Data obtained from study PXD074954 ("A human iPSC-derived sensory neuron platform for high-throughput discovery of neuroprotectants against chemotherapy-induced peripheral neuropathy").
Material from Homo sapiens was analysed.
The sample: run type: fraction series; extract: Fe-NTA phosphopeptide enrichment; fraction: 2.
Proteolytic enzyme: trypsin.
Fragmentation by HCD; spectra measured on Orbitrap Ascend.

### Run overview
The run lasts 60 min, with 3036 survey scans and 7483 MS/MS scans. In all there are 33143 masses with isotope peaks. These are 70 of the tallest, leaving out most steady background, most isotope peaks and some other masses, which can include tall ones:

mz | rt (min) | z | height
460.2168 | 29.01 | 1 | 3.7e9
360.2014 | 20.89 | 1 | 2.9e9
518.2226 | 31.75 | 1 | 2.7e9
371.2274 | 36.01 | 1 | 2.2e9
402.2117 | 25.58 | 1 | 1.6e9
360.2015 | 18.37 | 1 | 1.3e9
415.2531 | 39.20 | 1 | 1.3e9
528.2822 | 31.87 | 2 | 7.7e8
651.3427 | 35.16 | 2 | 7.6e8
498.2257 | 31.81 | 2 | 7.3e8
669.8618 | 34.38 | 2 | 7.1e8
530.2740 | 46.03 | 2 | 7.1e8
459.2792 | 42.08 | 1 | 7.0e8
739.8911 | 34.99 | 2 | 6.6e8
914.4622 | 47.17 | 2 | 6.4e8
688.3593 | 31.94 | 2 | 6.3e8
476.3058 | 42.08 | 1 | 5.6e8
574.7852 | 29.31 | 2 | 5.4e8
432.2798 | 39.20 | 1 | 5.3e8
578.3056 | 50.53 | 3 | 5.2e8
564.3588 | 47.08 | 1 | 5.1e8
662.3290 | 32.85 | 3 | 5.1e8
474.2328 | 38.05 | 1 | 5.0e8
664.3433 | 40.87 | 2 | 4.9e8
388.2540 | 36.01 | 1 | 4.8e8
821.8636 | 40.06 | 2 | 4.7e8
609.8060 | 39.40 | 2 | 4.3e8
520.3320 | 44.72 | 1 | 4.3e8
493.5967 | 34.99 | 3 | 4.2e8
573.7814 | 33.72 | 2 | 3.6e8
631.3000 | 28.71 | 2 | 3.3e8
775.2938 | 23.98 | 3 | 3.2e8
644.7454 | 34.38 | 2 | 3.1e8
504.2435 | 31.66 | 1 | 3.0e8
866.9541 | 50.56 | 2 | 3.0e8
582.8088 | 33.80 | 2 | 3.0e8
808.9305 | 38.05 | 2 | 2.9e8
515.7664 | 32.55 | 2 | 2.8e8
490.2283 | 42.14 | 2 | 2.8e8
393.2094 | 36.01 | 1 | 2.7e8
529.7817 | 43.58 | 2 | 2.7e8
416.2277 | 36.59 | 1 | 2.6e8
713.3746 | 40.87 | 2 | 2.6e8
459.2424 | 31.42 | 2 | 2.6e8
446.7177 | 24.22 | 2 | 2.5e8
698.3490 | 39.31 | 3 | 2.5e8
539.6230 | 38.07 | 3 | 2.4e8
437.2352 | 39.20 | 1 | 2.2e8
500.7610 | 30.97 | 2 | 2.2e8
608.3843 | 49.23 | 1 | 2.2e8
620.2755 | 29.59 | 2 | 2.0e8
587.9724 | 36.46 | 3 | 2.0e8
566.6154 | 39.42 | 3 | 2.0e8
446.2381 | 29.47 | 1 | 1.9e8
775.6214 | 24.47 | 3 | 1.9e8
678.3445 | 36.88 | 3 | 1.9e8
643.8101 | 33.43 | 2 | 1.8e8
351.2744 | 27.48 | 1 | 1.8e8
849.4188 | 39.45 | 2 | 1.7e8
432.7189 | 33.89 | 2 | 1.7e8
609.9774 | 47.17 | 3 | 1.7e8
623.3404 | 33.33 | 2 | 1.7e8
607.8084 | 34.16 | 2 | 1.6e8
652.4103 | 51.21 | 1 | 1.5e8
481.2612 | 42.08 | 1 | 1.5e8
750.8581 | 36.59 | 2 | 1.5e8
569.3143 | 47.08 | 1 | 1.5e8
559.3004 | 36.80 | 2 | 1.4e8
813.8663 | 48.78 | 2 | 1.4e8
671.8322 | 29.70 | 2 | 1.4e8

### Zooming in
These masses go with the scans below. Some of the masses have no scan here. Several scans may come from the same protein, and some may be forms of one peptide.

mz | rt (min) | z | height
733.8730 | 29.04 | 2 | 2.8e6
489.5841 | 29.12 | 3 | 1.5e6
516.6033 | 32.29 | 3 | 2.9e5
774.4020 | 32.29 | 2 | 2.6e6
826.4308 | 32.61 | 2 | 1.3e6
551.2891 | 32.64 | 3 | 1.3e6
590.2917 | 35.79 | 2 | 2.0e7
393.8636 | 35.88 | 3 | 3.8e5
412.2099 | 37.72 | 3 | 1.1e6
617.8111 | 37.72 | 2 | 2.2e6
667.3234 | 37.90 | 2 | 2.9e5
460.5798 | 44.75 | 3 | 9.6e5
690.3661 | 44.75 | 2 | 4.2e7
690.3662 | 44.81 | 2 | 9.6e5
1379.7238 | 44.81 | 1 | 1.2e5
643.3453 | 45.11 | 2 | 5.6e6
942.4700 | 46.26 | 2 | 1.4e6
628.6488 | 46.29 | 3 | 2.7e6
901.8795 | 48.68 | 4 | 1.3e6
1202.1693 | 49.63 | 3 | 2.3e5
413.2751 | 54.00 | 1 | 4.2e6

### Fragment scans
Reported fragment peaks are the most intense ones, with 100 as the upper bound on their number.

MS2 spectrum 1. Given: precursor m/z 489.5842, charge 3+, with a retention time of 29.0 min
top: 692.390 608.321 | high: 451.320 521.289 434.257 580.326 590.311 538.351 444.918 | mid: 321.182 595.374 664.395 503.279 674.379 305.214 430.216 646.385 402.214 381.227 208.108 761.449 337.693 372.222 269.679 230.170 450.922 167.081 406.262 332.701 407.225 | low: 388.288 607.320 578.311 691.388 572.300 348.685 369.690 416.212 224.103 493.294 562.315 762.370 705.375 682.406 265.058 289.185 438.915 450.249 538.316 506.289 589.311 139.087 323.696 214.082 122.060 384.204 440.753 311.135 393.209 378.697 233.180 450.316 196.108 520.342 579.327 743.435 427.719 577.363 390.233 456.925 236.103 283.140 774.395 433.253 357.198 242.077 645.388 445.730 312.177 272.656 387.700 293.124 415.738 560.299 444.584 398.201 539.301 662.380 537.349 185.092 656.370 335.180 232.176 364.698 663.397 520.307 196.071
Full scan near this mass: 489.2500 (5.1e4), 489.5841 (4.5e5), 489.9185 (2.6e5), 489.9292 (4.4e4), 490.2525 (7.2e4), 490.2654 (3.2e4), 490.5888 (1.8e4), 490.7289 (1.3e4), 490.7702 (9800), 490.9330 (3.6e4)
Proposed sequence: (tmtpro)-ESSPS(ph)GSK(tmtpro), 99%
Protein: MICOS complex subunit MIC19 (CHCHD3, Q9NX63)
Ions assigned: 167.081 is int(SP-H2O) | 185.092 is int(SP) | 265.058 is int(PS(ph)) | 269.679 is y2++ | 289.185 is y3-H2O++ | 305.214 is tag ion | 332.701 is y4-H3PO4++ | 381.227 is y5-H3PO4++ | 406.262 is a1+ | 430.216 is y5++ | 434.257 is b1+ | 451.320 is y1+ | 456.925 is precursor-H3PO4+++ | 493.294 is a2+ | 503.279 is b2-H2O+ | 520.342 is y2-H2O+ | 521.289 is b2+ | 538.351 is y2+ | 577.363 is y3-H2O+ | 580.326 is a3+ | 590.311 is b3-H2O+ | 595.374 is y3+ | 608.321 is b3+ | 664.395 is y4-H3PO4+ | 705.375 is b4+ | 761.449 is y5-H3PO4+ | 762.370 is y4+ | 774.395 is b5-H3PO4+

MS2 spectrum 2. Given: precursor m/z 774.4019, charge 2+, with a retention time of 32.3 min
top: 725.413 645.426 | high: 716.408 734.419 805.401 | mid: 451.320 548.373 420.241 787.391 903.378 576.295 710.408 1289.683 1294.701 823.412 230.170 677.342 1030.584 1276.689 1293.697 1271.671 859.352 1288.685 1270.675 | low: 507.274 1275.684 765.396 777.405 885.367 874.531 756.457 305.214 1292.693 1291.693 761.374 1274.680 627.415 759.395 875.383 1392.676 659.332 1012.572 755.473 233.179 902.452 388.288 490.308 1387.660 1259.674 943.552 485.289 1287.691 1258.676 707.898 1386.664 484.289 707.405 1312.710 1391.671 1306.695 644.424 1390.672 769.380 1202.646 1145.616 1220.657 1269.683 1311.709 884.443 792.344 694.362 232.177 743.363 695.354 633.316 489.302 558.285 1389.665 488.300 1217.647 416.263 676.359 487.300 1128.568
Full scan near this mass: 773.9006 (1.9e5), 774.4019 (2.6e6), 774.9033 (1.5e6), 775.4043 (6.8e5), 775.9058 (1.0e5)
Proposed sequence: (tmtpro)-DSS(ph)TQPPK(tmtpro), 98%
Protein: Zinc finger CCCH domain-containing protein 18 (ZC3H18, Q86VM9)
Ions assigned: 305.214 is tag ion | 420.241 is b1+ | 451.320 is y1+ | 507.274 is b2+ | 548.373 is y2+ | 576.295 is b3-H3PO4+ | 627.415 is y3-H2O+ | 645.426 is y3+ | 677.342 is b4-H3PO4+ | 725.413 is precursor-H3PO4++ | 755.473 is y4-H2O+ | 756.457 is y4-NH3+ | 765.396 is precursor-H2O++ | 805.401 is b5-H3PO4+ | 874.531 is y5+ | 875.383 is a5+ | 885.367 is b5-H2O+ | 902.452 is b6-H3PO4+ | 903.378 is b5+ | 943.552 is y6-H3PO4+ | 1030.584 is y7-H3PO4+ | 1128.568 is y7+

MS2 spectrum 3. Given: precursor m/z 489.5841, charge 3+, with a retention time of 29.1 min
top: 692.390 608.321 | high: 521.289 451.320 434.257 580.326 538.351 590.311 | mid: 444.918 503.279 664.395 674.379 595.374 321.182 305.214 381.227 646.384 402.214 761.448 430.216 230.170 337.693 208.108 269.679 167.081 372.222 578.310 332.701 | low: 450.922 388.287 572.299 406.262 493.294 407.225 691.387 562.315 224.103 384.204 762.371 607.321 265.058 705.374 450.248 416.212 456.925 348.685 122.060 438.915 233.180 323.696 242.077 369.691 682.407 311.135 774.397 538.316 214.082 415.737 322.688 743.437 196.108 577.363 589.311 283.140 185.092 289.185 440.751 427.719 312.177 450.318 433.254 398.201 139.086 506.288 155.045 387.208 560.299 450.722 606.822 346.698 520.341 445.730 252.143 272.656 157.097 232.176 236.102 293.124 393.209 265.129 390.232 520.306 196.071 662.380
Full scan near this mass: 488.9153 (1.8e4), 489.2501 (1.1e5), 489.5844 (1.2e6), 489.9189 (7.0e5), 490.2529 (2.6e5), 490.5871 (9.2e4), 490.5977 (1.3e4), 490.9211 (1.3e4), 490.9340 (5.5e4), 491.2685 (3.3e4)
The same precursor as scan 1 and at about the same time. Shared peaks include that scan's b3+, b4+, y1+, y2+, y2++, y3+, y4+ and y5++.
Proposed sequence: (tmtpro)-ESSPS(ph)GSK(tmtpro), 99%
Protein: MICOS complex subunit MIC19 (CHCHD3, Q9NX63)
Ions assigned: 157.097 is int(SP-CO) | 167.081 is int(SP-H2O) | 185.092 is int(SP) | 265.058 is int(PS(ph)) | 269.679 is y2++ | 289.185 is y3-H2O++ | 305.214 is tag ion | 332.701 is y4-H3PO4++ | 381.227 is y5-H3PO4++ | 406.262 is a1+ | 430.216 is y5++ | 434.257 is b1+ | 451.320 is y1+ | 456.925 is precursor-H3PO4+++ | 493.294 is a2+ | 503.279 is b2-H2O+ | 520.341 is y2-H2O+ | 521.289 is b2+ | 538.351 is y2+ | 577.363 is y3-H2O+ | 580.326 is a3+ | 590.311 is b3-H2O+ | 595.374 is y3+ | 608.321 is b3+ | 664.395 is y4-H3PO4+ | 705.374 is b4+ | 761.448 is y5-H3PO4+ | 762.371 is y4+ | 774.397 is b5-H3PO4+

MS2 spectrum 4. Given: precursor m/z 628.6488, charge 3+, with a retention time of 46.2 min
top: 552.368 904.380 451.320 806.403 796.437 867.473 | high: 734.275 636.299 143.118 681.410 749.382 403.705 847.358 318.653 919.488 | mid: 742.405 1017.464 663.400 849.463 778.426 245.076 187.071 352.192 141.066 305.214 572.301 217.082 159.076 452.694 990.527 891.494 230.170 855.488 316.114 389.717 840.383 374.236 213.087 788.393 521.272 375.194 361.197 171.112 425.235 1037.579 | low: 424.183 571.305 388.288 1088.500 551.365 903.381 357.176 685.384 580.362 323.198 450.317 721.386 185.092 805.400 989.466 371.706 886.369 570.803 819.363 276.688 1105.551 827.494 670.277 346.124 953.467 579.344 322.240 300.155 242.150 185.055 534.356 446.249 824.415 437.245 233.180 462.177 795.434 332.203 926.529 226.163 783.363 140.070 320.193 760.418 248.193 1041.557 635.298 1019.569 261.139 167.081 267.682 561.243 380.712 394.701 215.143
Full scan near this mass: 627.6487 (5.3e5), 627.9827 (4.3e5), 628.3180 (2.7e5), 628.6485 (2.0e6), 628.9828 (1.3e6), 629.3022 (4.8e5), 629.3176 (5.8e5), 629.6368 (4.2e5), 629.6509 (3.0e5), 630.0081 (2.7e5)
Proposed sequence: (tmtpro)-S(ph)M(ox)DLGIADETK(tmtpro), 99%
Protein: Partitioning defective 3 homolog (PARD3, Q8TEW0)
Ions assigned: 143.118 is int(LG-CO) | 159.076 is int(AD-CO) | 171.112 is int(LG) | 187.071 is int(AD) | 217.082 is int(DE-CO) | 226.163 is y1++ | 242.150 is int(GIA) | 245.076 is int(DE) | 267.682 is y2-H2O++ | 276.688 is y2++ | 300.155 is int(IAD) | 305.214 is tag ion | 316.114 is int(ADE) | 332.203 is y3-H2O++ | 346.124 is int(DET) | 357.176 is int(GIAD) | 389.717 is y4-H2O++ | 425.235 is y5-H2O++ | 451.320 is y1+ | 521.272 is b2-H3PO4+ | 534.356 is y2-H2O+ | 552.368 is y2+ | 636.299 is b3-H3PO4+ | 663.400 is y3-H2O+ | 670.277 is b3-CH4SO+ | 681.410 is y3+ | 734.275 is b3+ | 749.382 is b4-H3PO4+ | 778.426 is y4-H2O+ | 783.363 is b4-CH4SO+ | 796.437 is y4+ | 806.403 is b5-H3PO4+ | 819.363 is a4+ | 840.383 is b5-CH4SO+ | 847.358 is b4+ | 849.463 is y5-H2O+ | 867.473 is y5+ | 886.369 is b5-H2O+ | 904.380 is b5+ | 919.488 is b6-H3PO4+ | 953.467 is b6-CH4SO+ | 989.466 is a6+ | 990.527 is b7-H3PO4+ | 1017.464 is b6+ | 1019.569 is y7-H2O+ | 1037.579 is y7+ | 1088.500 is b7+ | 1105.551 is b8-H3PO4+

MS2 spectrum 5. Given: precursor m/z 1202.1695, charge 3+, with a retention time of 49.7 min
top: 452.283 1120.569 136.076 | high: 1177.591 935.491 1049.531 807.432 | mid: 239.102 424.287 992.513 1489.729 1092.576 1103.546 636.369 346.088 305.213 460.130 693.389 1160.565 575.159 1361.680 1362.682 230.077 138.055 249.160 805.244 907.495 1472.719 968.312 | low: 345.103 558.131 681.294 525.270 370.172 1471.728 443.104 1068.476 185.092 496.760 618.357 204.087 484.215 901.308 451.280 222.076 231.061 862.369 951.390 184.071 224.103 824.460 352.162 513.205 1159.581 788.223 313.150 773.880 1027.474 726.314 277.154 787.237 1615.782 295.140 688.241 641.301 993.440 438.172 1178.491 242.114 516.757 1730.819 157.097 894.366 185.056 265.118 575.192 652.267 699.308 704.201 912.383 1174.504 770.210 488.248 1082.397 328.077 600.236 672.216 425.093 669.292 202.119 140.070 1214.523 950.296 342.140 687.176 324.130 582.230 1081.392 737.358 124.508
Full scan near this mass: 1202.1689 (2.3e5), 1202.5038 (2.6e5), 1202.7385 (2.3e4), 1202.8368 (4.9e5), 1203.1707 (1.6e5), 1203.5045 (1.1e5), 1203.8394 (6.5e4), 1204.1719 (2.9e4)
Proposed sequence: (tmtpro)-FPSGNQGGAGPSQGS(ph)GGGTGGSVYTEDNDDDLYG, 45% or (tmtpro)-FPSGNQGGAGPSQGSGGGT(ph)GGSVYTEDNDDDLYG, 20% or (tmtpro)-FPSGNQGGAGPSQGSGGGTGGS(ph)VYTEDNDDDLYG, 15% or (tmtpro)-FPSGNQGGAGPSQGSGGGTGGSVYT(ph)EDNDDDLYG, 5%
Protein: Transitional endoplasmic reticulum ATPase (VCP, P55072)
Ions assigned, assuming the first: 136.076 is imm(Y) | 157.097 is int(PS-CO) | 185.092 is int(PS) | 224.103 is int(PSG-H2O) | 230.077 is int(DN) | 231.061 is int(DD) | 239.102 is y2+ | 242.114 is int(PSG) | 249.160 is int(LY-CO) | 265.118 is int(YT) | 277.154 is int(LY) | 295.140 is int(PSQ-H2O) | 305.213 is tag ion | 313.150 is int(PSQ) | 345.103 is int(DND) | 346.088 is int(DDD) | 370.172 is int(GPSQ) | 424.287 is a1+ | 452.283 is b1+ | 460.130 is int(DNDD) | 484.215 is int(PSGNQ) | 618.357 is b3-H2O+ | 636.369 is b3+ | 693.389 is b4+ | 807.432 is b5+ | 907.495 is a6+ | 935.491 is b6+ | 992.513 is b7+ | 1049.531 is b8+ | 1092.576 is a9+ | 1103.546 is b9-NH3+ | 1120.569 is b9+ | 1159.581 is b10-H2O+ | 1160.565 is b10-NH3+ | 1177.591 is b10+ | 1361.680 is b12+ | 1362.682 is b12+ iso1 | 1471.728 is b13-H2O+ | 1472.719 is b13-NH3+ | 1489.729 is b13+ | 1615.782 is b15-H3PO4+

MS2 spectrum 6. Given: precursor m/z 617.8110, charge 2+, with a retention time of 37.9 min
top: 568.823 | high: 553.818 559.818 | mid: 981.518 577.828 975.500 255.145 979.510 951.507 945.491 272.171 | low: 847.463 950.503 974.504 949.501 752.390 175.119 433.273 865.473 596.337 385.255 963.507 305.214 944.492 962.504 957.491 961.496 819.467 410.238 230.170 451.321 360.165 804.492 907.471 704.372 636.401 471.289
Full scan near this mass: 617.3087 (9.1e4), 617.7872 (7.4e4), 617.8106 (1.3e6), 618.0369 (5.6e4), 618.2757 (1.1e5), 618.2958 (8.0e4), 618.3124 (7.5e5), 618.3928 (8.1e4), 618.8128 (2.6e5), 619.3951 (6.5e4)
Proposed sequence: (tmtpro)-QYSS(ph)LPR, 50% or (tmtpro)-QYS(ph)SLPR, 45%
Protein: Partitioning defective 3 homolog (PARD3, Q8TEW0)
Ions assigned, assuming the first: 175.119 is y1+ | 255.145 is y2-NH3+ | 272.171 is y2+ | 305.214 is tag ion | 385.255 is y3+ | 433.273 is b1+ | 568.823 is precursor-H3PO4++ | 596.337 is b2+ | 704.372 is y6-H3PO4+ | 752.390 is b4-H3PO4+ | 865.473 is b5-H3PO4+

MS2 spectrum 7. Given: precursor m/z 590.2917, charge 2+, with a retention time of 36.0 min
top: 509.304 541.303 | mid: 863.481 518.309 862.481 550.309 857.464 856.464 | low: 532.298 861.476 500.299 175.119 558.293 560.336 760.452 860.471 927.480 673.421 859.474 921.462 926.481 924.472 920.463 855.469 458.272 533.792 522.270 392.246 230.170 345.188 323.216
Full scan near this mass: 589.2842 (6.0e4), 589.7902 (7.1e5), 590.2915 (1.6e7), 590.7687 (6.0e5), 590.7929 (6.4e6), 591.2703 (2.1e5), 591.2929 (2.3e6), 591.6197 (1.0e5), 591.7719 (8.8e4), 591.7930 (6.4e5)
Proposed sequence: (tmtpro)-SVS(ph)LSM(ox)R, 95%
Protein: BCL2/adenovirus E1B 19 kDa protein-interacting protein 3-like (BNIP3L, O60238)
Ions assigned: 175.119 is y1+ | 345.188 is y3-CH4SO+ | 392.246 is b1+ | 458.272 is y4-CH4SO+ | 522.270 is y4+ | 541.303 is precursor-H3PO4++ | 558.293 is precursor-CH4SO++ | 560.336 is b3-H3PO4+ | 673.421 is b4-H3PO4+ | 760.452 is b5-H3PO4+

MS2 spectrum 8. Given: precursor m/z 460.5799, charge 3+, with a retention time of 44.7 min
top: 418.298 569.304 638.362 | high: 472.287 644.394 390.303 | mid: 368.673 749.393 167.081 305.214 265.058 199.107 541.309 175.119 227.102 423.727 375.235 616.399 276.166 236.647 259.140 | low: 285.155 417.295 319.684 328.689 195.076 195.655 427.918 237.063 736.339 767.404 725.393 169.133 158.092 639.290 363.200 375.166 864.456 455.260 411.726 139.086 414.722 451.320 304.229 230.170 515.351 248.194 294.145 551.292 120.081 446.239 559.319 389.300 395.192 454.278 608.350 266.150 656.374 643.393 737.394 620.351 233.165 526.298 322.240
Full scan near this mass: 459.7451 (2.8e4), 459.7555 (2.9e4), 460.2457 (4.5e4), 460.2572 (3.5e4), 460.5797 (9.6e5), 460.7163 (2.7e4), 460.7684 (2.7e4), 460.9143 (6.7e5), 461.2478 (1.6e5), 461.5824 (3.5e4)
Proposed sequence: (tmtpro)-IPEPS(ph)PVTR, 99%
Protein: Kinesin-like protein KIF21A (KIF21A, Q7Z4S6)
Ions assigned: 158.092 is y1-NH3+ | 175.119 is y1+ | 199.107 is int(PE-CO) | 227.102 is int(PE) | 236.647 is y4++ | 237.063 is int(PS(ph)-CO) | 259.140 is y2-NH3+ | 265.058 is int(PS(ph)) | 276.166 is y2+ | 305.214 is tag ion | 319.684 is y6-H3PO4++ | 368.673 is y6++ | 375.235 is y3+ | 390.303 is a1+ | 418.298 is b1+ | 427.918 is precursor-H3PO4+++ | 454.278 is y4-H2O+ | 455.260 is y4-NH3+ | 472.287 is y4+ | 515.351 is b2+ | 541.309 is y5-H3PO4+ | 616.399 is a3+ | 638.362 is y6-H3PO4+ | 639.290 is y5+ | 644.394 is b3+ | 736.339 is y6+ | 767.404 is y7-H3PO4+ | 864.456 is y8-H3PO4+

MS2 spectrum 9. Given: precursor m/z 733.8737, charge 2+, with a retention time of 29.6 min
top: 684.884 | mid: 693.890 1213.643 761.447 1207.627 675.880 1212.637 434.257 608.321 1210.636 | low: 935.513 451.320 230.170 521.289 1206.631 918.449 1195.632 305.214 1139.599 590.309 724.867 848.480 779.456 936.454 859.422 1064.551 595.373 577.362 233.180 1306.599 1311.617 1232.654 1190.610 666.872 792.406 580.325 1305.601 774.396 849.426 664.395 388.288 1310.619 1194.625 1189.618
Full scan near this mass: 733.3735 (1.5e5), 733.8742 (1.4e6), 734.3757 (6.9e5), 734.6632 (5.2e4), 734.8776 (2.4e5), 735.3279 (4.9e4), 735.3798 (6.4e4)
Same neutral mass as scan 1, at another charge. A modification may sit on another residue here, which would move the fragments between the two sites. The peaks in common include that scan's b1+, b2+, b3+ and y1+.
Proposed sequence: (tmtpro)-ESSPSGS(ph)K(tmtpro), 90% or (tmtpro)-ESSPS(ph)GSK(tmtpro), 5%
Protein: MICOS complex subunit MIC19 (CHCHD3, Q9NX63)
Ions assigned, assuming the first: 305.214 is tag ion | 434.257 is b1+ | 451.320 is y1+ | 521.289 is b2+ | 577.362 is y3-H3PO4+ | 580.325 is a3+ | 590.309 is b3-H2O+ | 608.321 is b3+ | 664.395 is y4-H3PO4+ | 684.884 is precursor-H3PO4++ | 724.867 is precursor-H2O++ | 761.447 is y5-H3PO4+ | 774.396 is b5-H2O+ | 792.406 is b5+ | 848.480 is y6-H3PO4+ | 849.426 is b6+ | 859.422 is y5+ | 918.449 is b7-H3PO4+ | 935.513 is y7-H3PO4+

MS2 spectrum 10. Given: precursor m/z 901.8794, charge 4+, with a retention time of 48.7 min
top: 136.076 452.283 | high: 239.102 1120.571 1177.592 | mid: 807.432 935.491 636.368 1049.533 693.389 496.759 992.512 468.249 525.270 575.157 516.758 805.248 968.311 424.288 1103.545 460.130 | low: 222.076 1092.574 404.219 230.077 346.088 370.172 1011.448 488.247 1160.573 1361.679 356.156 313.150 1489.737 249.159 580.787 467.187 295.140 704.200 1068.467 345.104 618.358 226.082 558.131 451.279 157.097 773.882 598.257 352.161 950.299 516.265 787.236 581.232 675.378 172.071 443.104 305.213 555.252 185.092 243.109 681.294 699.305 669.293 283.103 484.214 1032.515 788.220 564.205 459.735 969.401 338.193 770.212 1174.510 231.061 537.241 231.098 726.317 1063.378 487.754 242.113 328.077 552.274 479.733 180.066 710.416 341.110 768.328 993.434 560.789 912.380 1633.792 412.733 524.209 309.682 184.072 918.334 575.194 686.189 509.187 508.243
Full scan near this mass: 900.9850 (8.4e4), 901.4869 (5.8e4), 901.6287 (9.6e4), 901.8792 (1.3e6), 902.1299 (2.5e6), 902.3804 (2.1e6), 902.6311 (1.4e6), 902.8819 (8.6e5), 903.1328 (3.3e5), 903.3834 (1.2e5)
Proposed sequence: (tmtpro)-FPSGNQGGAGPSQGSGGGTGGS(ph)VYTEDNDDDLYG, 30% or (tmtpro)-FPSGNQGGAGPSQGSGGGT(ph)GGSVYTEDNDDDLYG, 20% or (tmtpro)-FPSGNQGGAGPSQGSGGGTGGSVYT(ph)EDNDDDLYG, 15% or (tmtpro)-FPSGNQGGAGPSQGSGGGTGGSVY(ph)TEDNDDDLYG, 10% or other, 25%
Protein: Transitional endoplasmic reticulum ATPase (VCP, P55072), if the peptide is right
Ions assigned, assuming the first: 136.076 is imm(Y) | 157.097 is int(PS-CO) | 172.071 is int(GN) | 185.092 is int(PS) | 230.077 is int(DN) | 231.061 is int(DD) | 231.098 is int(TE) | 239.102 is y2+ | 242.113 is int(PSG) | 243.109 is int(NQ) | 295.140 is int(PSQ-H2O) | 305.213 is tag ion | 313.150 is int(PSQ) | 345.104 is int(DND) | 346.088 is int(DDD) | 356.156 is int(PSGN) | 370.172 is int(GPSQ) | 424.288 is a1+ | 452.283 is b1+ | 460.130 is int(DNDD) | 484.214 is int(PSGNQ) | 509.187 is int(YTED) | 618.358 is b3-H2O+ | 636.368 is b3+ | 675.378 is b4-H2O+ | 693.389 is b4+ | 807.432 is b5+ | 935.491 is b6+ | 992.512 is b7+ | 1032.515 is b8-NH3+ | 1049.533 is b8+ | 1092.574 is a9+ | 1103.545 is b9-NH3+ | 1120.571 is b9+ | 1160.573 is b10-NH3+ | 1177.592 is b10+ | 1361.679 is b12+ | 1489.737 is b13+ | 1633.792 is b15+

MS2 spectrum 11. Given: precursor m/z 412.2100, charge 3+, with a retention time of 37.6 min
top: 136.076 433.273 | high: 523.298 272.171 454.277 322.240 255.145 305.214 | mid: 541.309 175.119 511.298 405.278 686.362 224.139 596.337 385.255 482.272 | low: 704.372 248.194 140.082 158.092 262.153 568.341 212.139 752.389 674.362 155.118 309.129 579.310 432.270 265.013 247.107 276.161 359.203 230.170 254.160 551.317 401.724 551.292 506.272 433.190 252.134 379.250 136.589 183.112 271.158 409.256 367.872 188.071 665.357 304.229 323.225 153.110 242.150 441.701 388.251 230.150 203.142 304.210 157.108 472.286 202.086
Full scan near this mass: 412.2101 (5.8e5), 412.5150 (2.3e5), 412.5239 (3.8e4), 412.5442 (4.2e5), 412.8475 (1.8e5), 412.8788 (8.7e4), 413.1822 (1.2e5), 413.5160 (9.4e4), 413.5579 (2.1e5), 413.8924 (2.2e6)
Proposed sequence: (tmtpro)-QYS(ph)SLPR, 65% or (tmtpro)-QYSS(ph)LPR, 30%
Protein: Partitioning defective 3 homolog (PARD3, Q8TEW0)
Ions assigned, assuming the first: 136.076 is imm(Y) | 136.589 is y2++ | 157.108 is y1-H2O+ | 158.092 is y1-NH3+ | 175.119 is y1+ | 254.160 is y2-H2O+ | 255.145 is y2-NH3+ | 271.158 is y5-H3PO4++ | 272.171 is y2+ | 305.214 is tag ion | 385.255 is y3+ | 405.278 is a1+ | 433.273 is b1+ | 454.277 is y4-H2O+ | 472.286 is y4+ | 541.309 is y5-H3PO4+ | 568.341 is a2+ | 579.310 is b2-NH3+ | 596.337 is b2+ | 665.357 is b3-H3PO4+ | 704.372 is y6-H3PO4+ | 752.389 is b4-H3PO4+

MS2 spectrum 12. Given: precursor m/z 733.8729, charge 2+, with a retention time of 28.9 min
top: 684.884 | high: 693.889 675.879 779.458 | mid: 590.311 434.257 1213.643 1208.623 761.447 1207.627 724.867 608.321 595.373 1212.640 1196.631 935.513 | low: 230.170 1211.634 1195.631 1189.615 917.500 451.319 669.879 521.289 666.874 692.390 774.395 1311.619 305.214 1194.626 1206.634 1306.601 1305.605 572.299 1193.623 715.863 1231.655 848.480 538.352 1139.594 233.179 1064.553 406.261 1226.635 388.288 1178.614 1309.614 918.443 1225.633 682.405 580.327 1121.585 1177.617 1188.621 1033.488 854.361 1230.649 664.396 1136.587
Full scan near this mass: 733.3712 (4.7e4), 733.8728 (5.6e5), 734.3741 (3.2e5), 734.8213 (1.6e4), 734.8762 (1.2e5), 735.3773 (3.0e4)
The same neutral mass as scan 1, in a different charge state and at about the same time. A modification may sit on another residue here, which would move the fragments between the two sites. The peaks in common include that scan's b1+, b2+, y1+, y2+ and y3+.
Proposed sequence: (tmtpro)-ESS(ph)PSGSK(tmtpro), 98%
Protein: MICOS complex subunit MIC19 (CHCHD3, Q9NX63)
Ions assigned: 305.214 is tag ion | 406.261 is a1+ | 434.257 is b1+ | 451.319 is y1+ | 521.289 is b2+ | 538.352 is y2+ | 590.311 is b3-H3PO4+ | 595.373 is y3+ | 664.396 is y4-H2O+ | 682.405 is y4+ | 684.884 is precursor-H3PO4++ | 724.867 is precursor-H2O++ | 761.447 is y5-H2O+ | 774.395 is b5-H3PO4+ | 779.458 is y5+ | 848.480 is y6-H3PO4+ | 854.361 is b5-H2O+ | 918.443 is b7-H3PO4+ | 935.513 is y7-H3PO4+ | 1033.488 is y7+

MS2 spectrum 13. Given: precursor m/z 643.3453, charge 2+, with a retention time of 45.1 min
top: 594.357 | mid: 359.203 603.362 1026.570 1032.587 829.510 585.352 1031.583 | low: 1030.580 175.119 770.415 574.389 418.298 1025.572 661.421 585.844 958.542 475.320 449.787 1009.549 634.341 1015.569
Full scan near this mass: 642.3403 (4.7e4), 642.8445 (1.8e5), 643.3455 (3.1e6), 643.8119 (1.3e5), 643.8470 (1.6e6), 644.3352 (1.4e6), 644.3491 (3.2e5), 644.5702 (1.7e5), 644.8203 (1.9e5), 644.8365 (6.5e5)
Proposed sequence: (tmtpro)-LGVSVS(ph)PSR, 98%
Protein: Zinc finger CCCH domain-containing protein 18 (ZC3H18, Q86VM9)
Ions assigned: 175.119 is y1+ | 359.203 is y3+ | 418.298 is b1+ | 475.320 is b2+ | 574.389 is b3+ | 594.357 is precursor-H3PO4++ | 634.341 is precursor-H2O++ | 661.421 is b4+ | 770.415 is y8-H3PO4+ | 829.510 is b6-H3PO4+

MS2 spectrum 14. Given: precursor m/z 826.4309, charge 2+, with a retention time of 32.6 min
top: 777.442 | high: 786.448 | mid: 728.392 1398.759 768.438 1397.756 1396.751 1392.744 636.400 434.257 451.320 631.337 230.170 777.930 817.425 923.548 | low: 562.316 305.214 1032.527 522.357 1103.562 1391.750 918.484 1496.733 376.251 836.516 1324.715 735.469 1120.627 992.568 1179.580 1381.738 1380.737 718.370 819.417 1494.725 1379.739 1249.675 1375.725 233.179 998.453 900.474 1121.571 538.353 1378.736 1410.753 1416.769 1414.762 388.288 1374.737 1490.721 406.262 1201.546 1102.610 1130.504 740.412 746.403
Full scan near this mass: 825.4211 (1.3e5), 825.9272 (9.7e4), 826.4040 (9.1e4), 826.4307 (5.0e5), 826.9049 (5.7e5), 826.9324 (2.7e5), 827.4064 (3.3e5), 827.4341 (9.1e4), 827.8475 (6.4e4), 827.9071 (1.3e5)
Proposed sequence: (tmtpro)-EQS(ph)STVNAK(tmtpro), 98%
Protein: ATP-binding cassette sub-family F member 3 (ABCF3, Q9NUQ8)
Ions assigned: 305.214 is tag ion | 406.262 is a1+ | 434.257 is b1+ | 451.320 is y1+ | 522.357 is y2+ | 562.316 is b2+ | 631.337 is b3-H3PO4+ | 636.400 is y3+ | 718.370 is b4-H3PO4+ | 735.469 is y4+ | 777.442 is precursor-H3PO4++ | 817.425 is precursor-H2O++ | 819.417 is b5-H3PO4+ | 836.516 is y5+ | 918.484 is b6-H3PO4+ | 923.548 is y6+ | 992.568 is y7-H3PO4+ | 998.453 is b6-H2O+ | 1032.527 is b7-H3PO4+ | 1103.562 is b8-H3PO4+ | 1120.627 is y8-H3PO4+ | 1130.504 is b7+ | 1201.546 is b8+

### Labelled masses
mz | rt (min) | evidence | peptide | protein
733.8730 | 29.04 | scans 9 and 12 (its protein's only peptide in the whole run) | (tmtpro)-ESS(ph)PSGSK(tmtpro) | CHCHD3 (rests on one peptide)
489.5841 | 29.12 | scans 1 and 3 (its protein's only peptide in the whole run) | (tmtpro)-ESSPS(ph)GSK(tmtpro) | CHCHD3 (rests on one peptide)
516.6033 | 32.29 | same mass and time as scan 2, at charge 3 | (tmtpro)-DSS(ph)TQPPK(tmtpro) | ZC3H18
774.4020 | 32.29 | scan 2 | (tmtpro)-DSS(ph)TQPPK(tmtpro) | ZC3H18
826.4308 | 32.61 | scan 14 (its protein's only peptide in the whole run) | (tmtpro)-EQS(ph)STVNAK(tmtpro) | ABCF3 (rests on one peptide)
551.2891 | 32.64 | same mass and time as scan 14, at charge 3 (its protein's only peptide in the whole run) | (tmtpro)-EQS(ph)STVNAK(tmtpro) | ABCF3 (rests on one peptide)
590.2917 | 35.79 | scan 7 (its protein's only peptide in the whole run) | (tmtpro)-SVS(ph)LSM(ox)R | BNIP3L (rests on one peptide)
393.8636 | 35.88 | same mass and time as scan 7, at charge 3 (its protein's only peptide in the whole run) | (tmtpro)-SVS(ph)LSM(ox)R | BNIP3L (rests on one peptide)
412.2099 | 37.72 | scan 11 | (tmtpro)-QYS(ph)SLPR (site uncertain) | PARD3
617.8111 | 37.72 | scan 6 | (tmtpro)-QYSS(ph)LPR (site uncertain) | PARD3
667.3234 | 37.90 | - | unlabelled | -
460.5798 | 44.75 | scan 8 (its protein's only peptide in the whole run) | (tmtpro)-IPEPS(ph)PVTR | KIF21A (rests on one peptide)
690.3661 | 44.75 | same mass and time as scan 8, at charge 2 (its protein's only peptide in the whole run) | (tmtpro)-IPEPS(ph)PVTR | KIF21A (rests on one peptide)
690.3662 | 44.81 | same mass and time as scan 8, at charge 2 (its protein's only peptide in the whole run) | (tmtpro)-IPEPS(ph)PVTR | KIF21A (rests on one peptide)
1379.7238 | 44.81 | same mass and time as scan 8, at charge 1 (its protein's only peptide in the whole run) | (tmtpro)-IPEPS(ph)PVTR | KIF21A (rests on one peptide)
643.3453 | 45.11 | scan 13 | (tmtpro)-LGVSVS(ph)PSR | ZC3H18
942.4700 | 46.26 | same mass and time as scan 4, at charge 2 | (tmtpro)-S(ph)M(ox)DLGIADETK(tmtpro) | PARD3
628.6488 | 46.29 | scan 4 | (tmtpro)-S(ph)M(ox)DLGIADETK(tmtpro) | PARD3
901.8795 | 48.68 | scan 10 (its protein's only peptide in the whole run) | (tmtpro)-FPSGNQGGAGPSQGSGGGTGGS(ph)VYTEDNDDDLYG (only a guess) | VCP, if the peptide is right (rests on one peptide)
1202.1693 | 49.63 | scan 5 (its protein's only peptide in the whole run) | (tmtpro)-FPSGNQGGAGPSQGS(ph)GGGTGGSVYTEDNDDDLYG (site uncertain) | VCP (rests on one peptide)
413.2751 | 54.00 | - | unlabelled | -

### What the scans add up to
- Scans 2 and 13: 2 peptides of Zinc finger CCCH domain-containing protein 18 (ZC3H18, Q86VM9). These scans cover residues 529-537 and 773-780 of its 953 residues.
- Scans 4, 6 and 11: 2 peptides of Partitioning defective 3 homolog (PARD3, Q8TEW0). These scans cover residues 852-862 and 1220-1226 of its 1356 residues.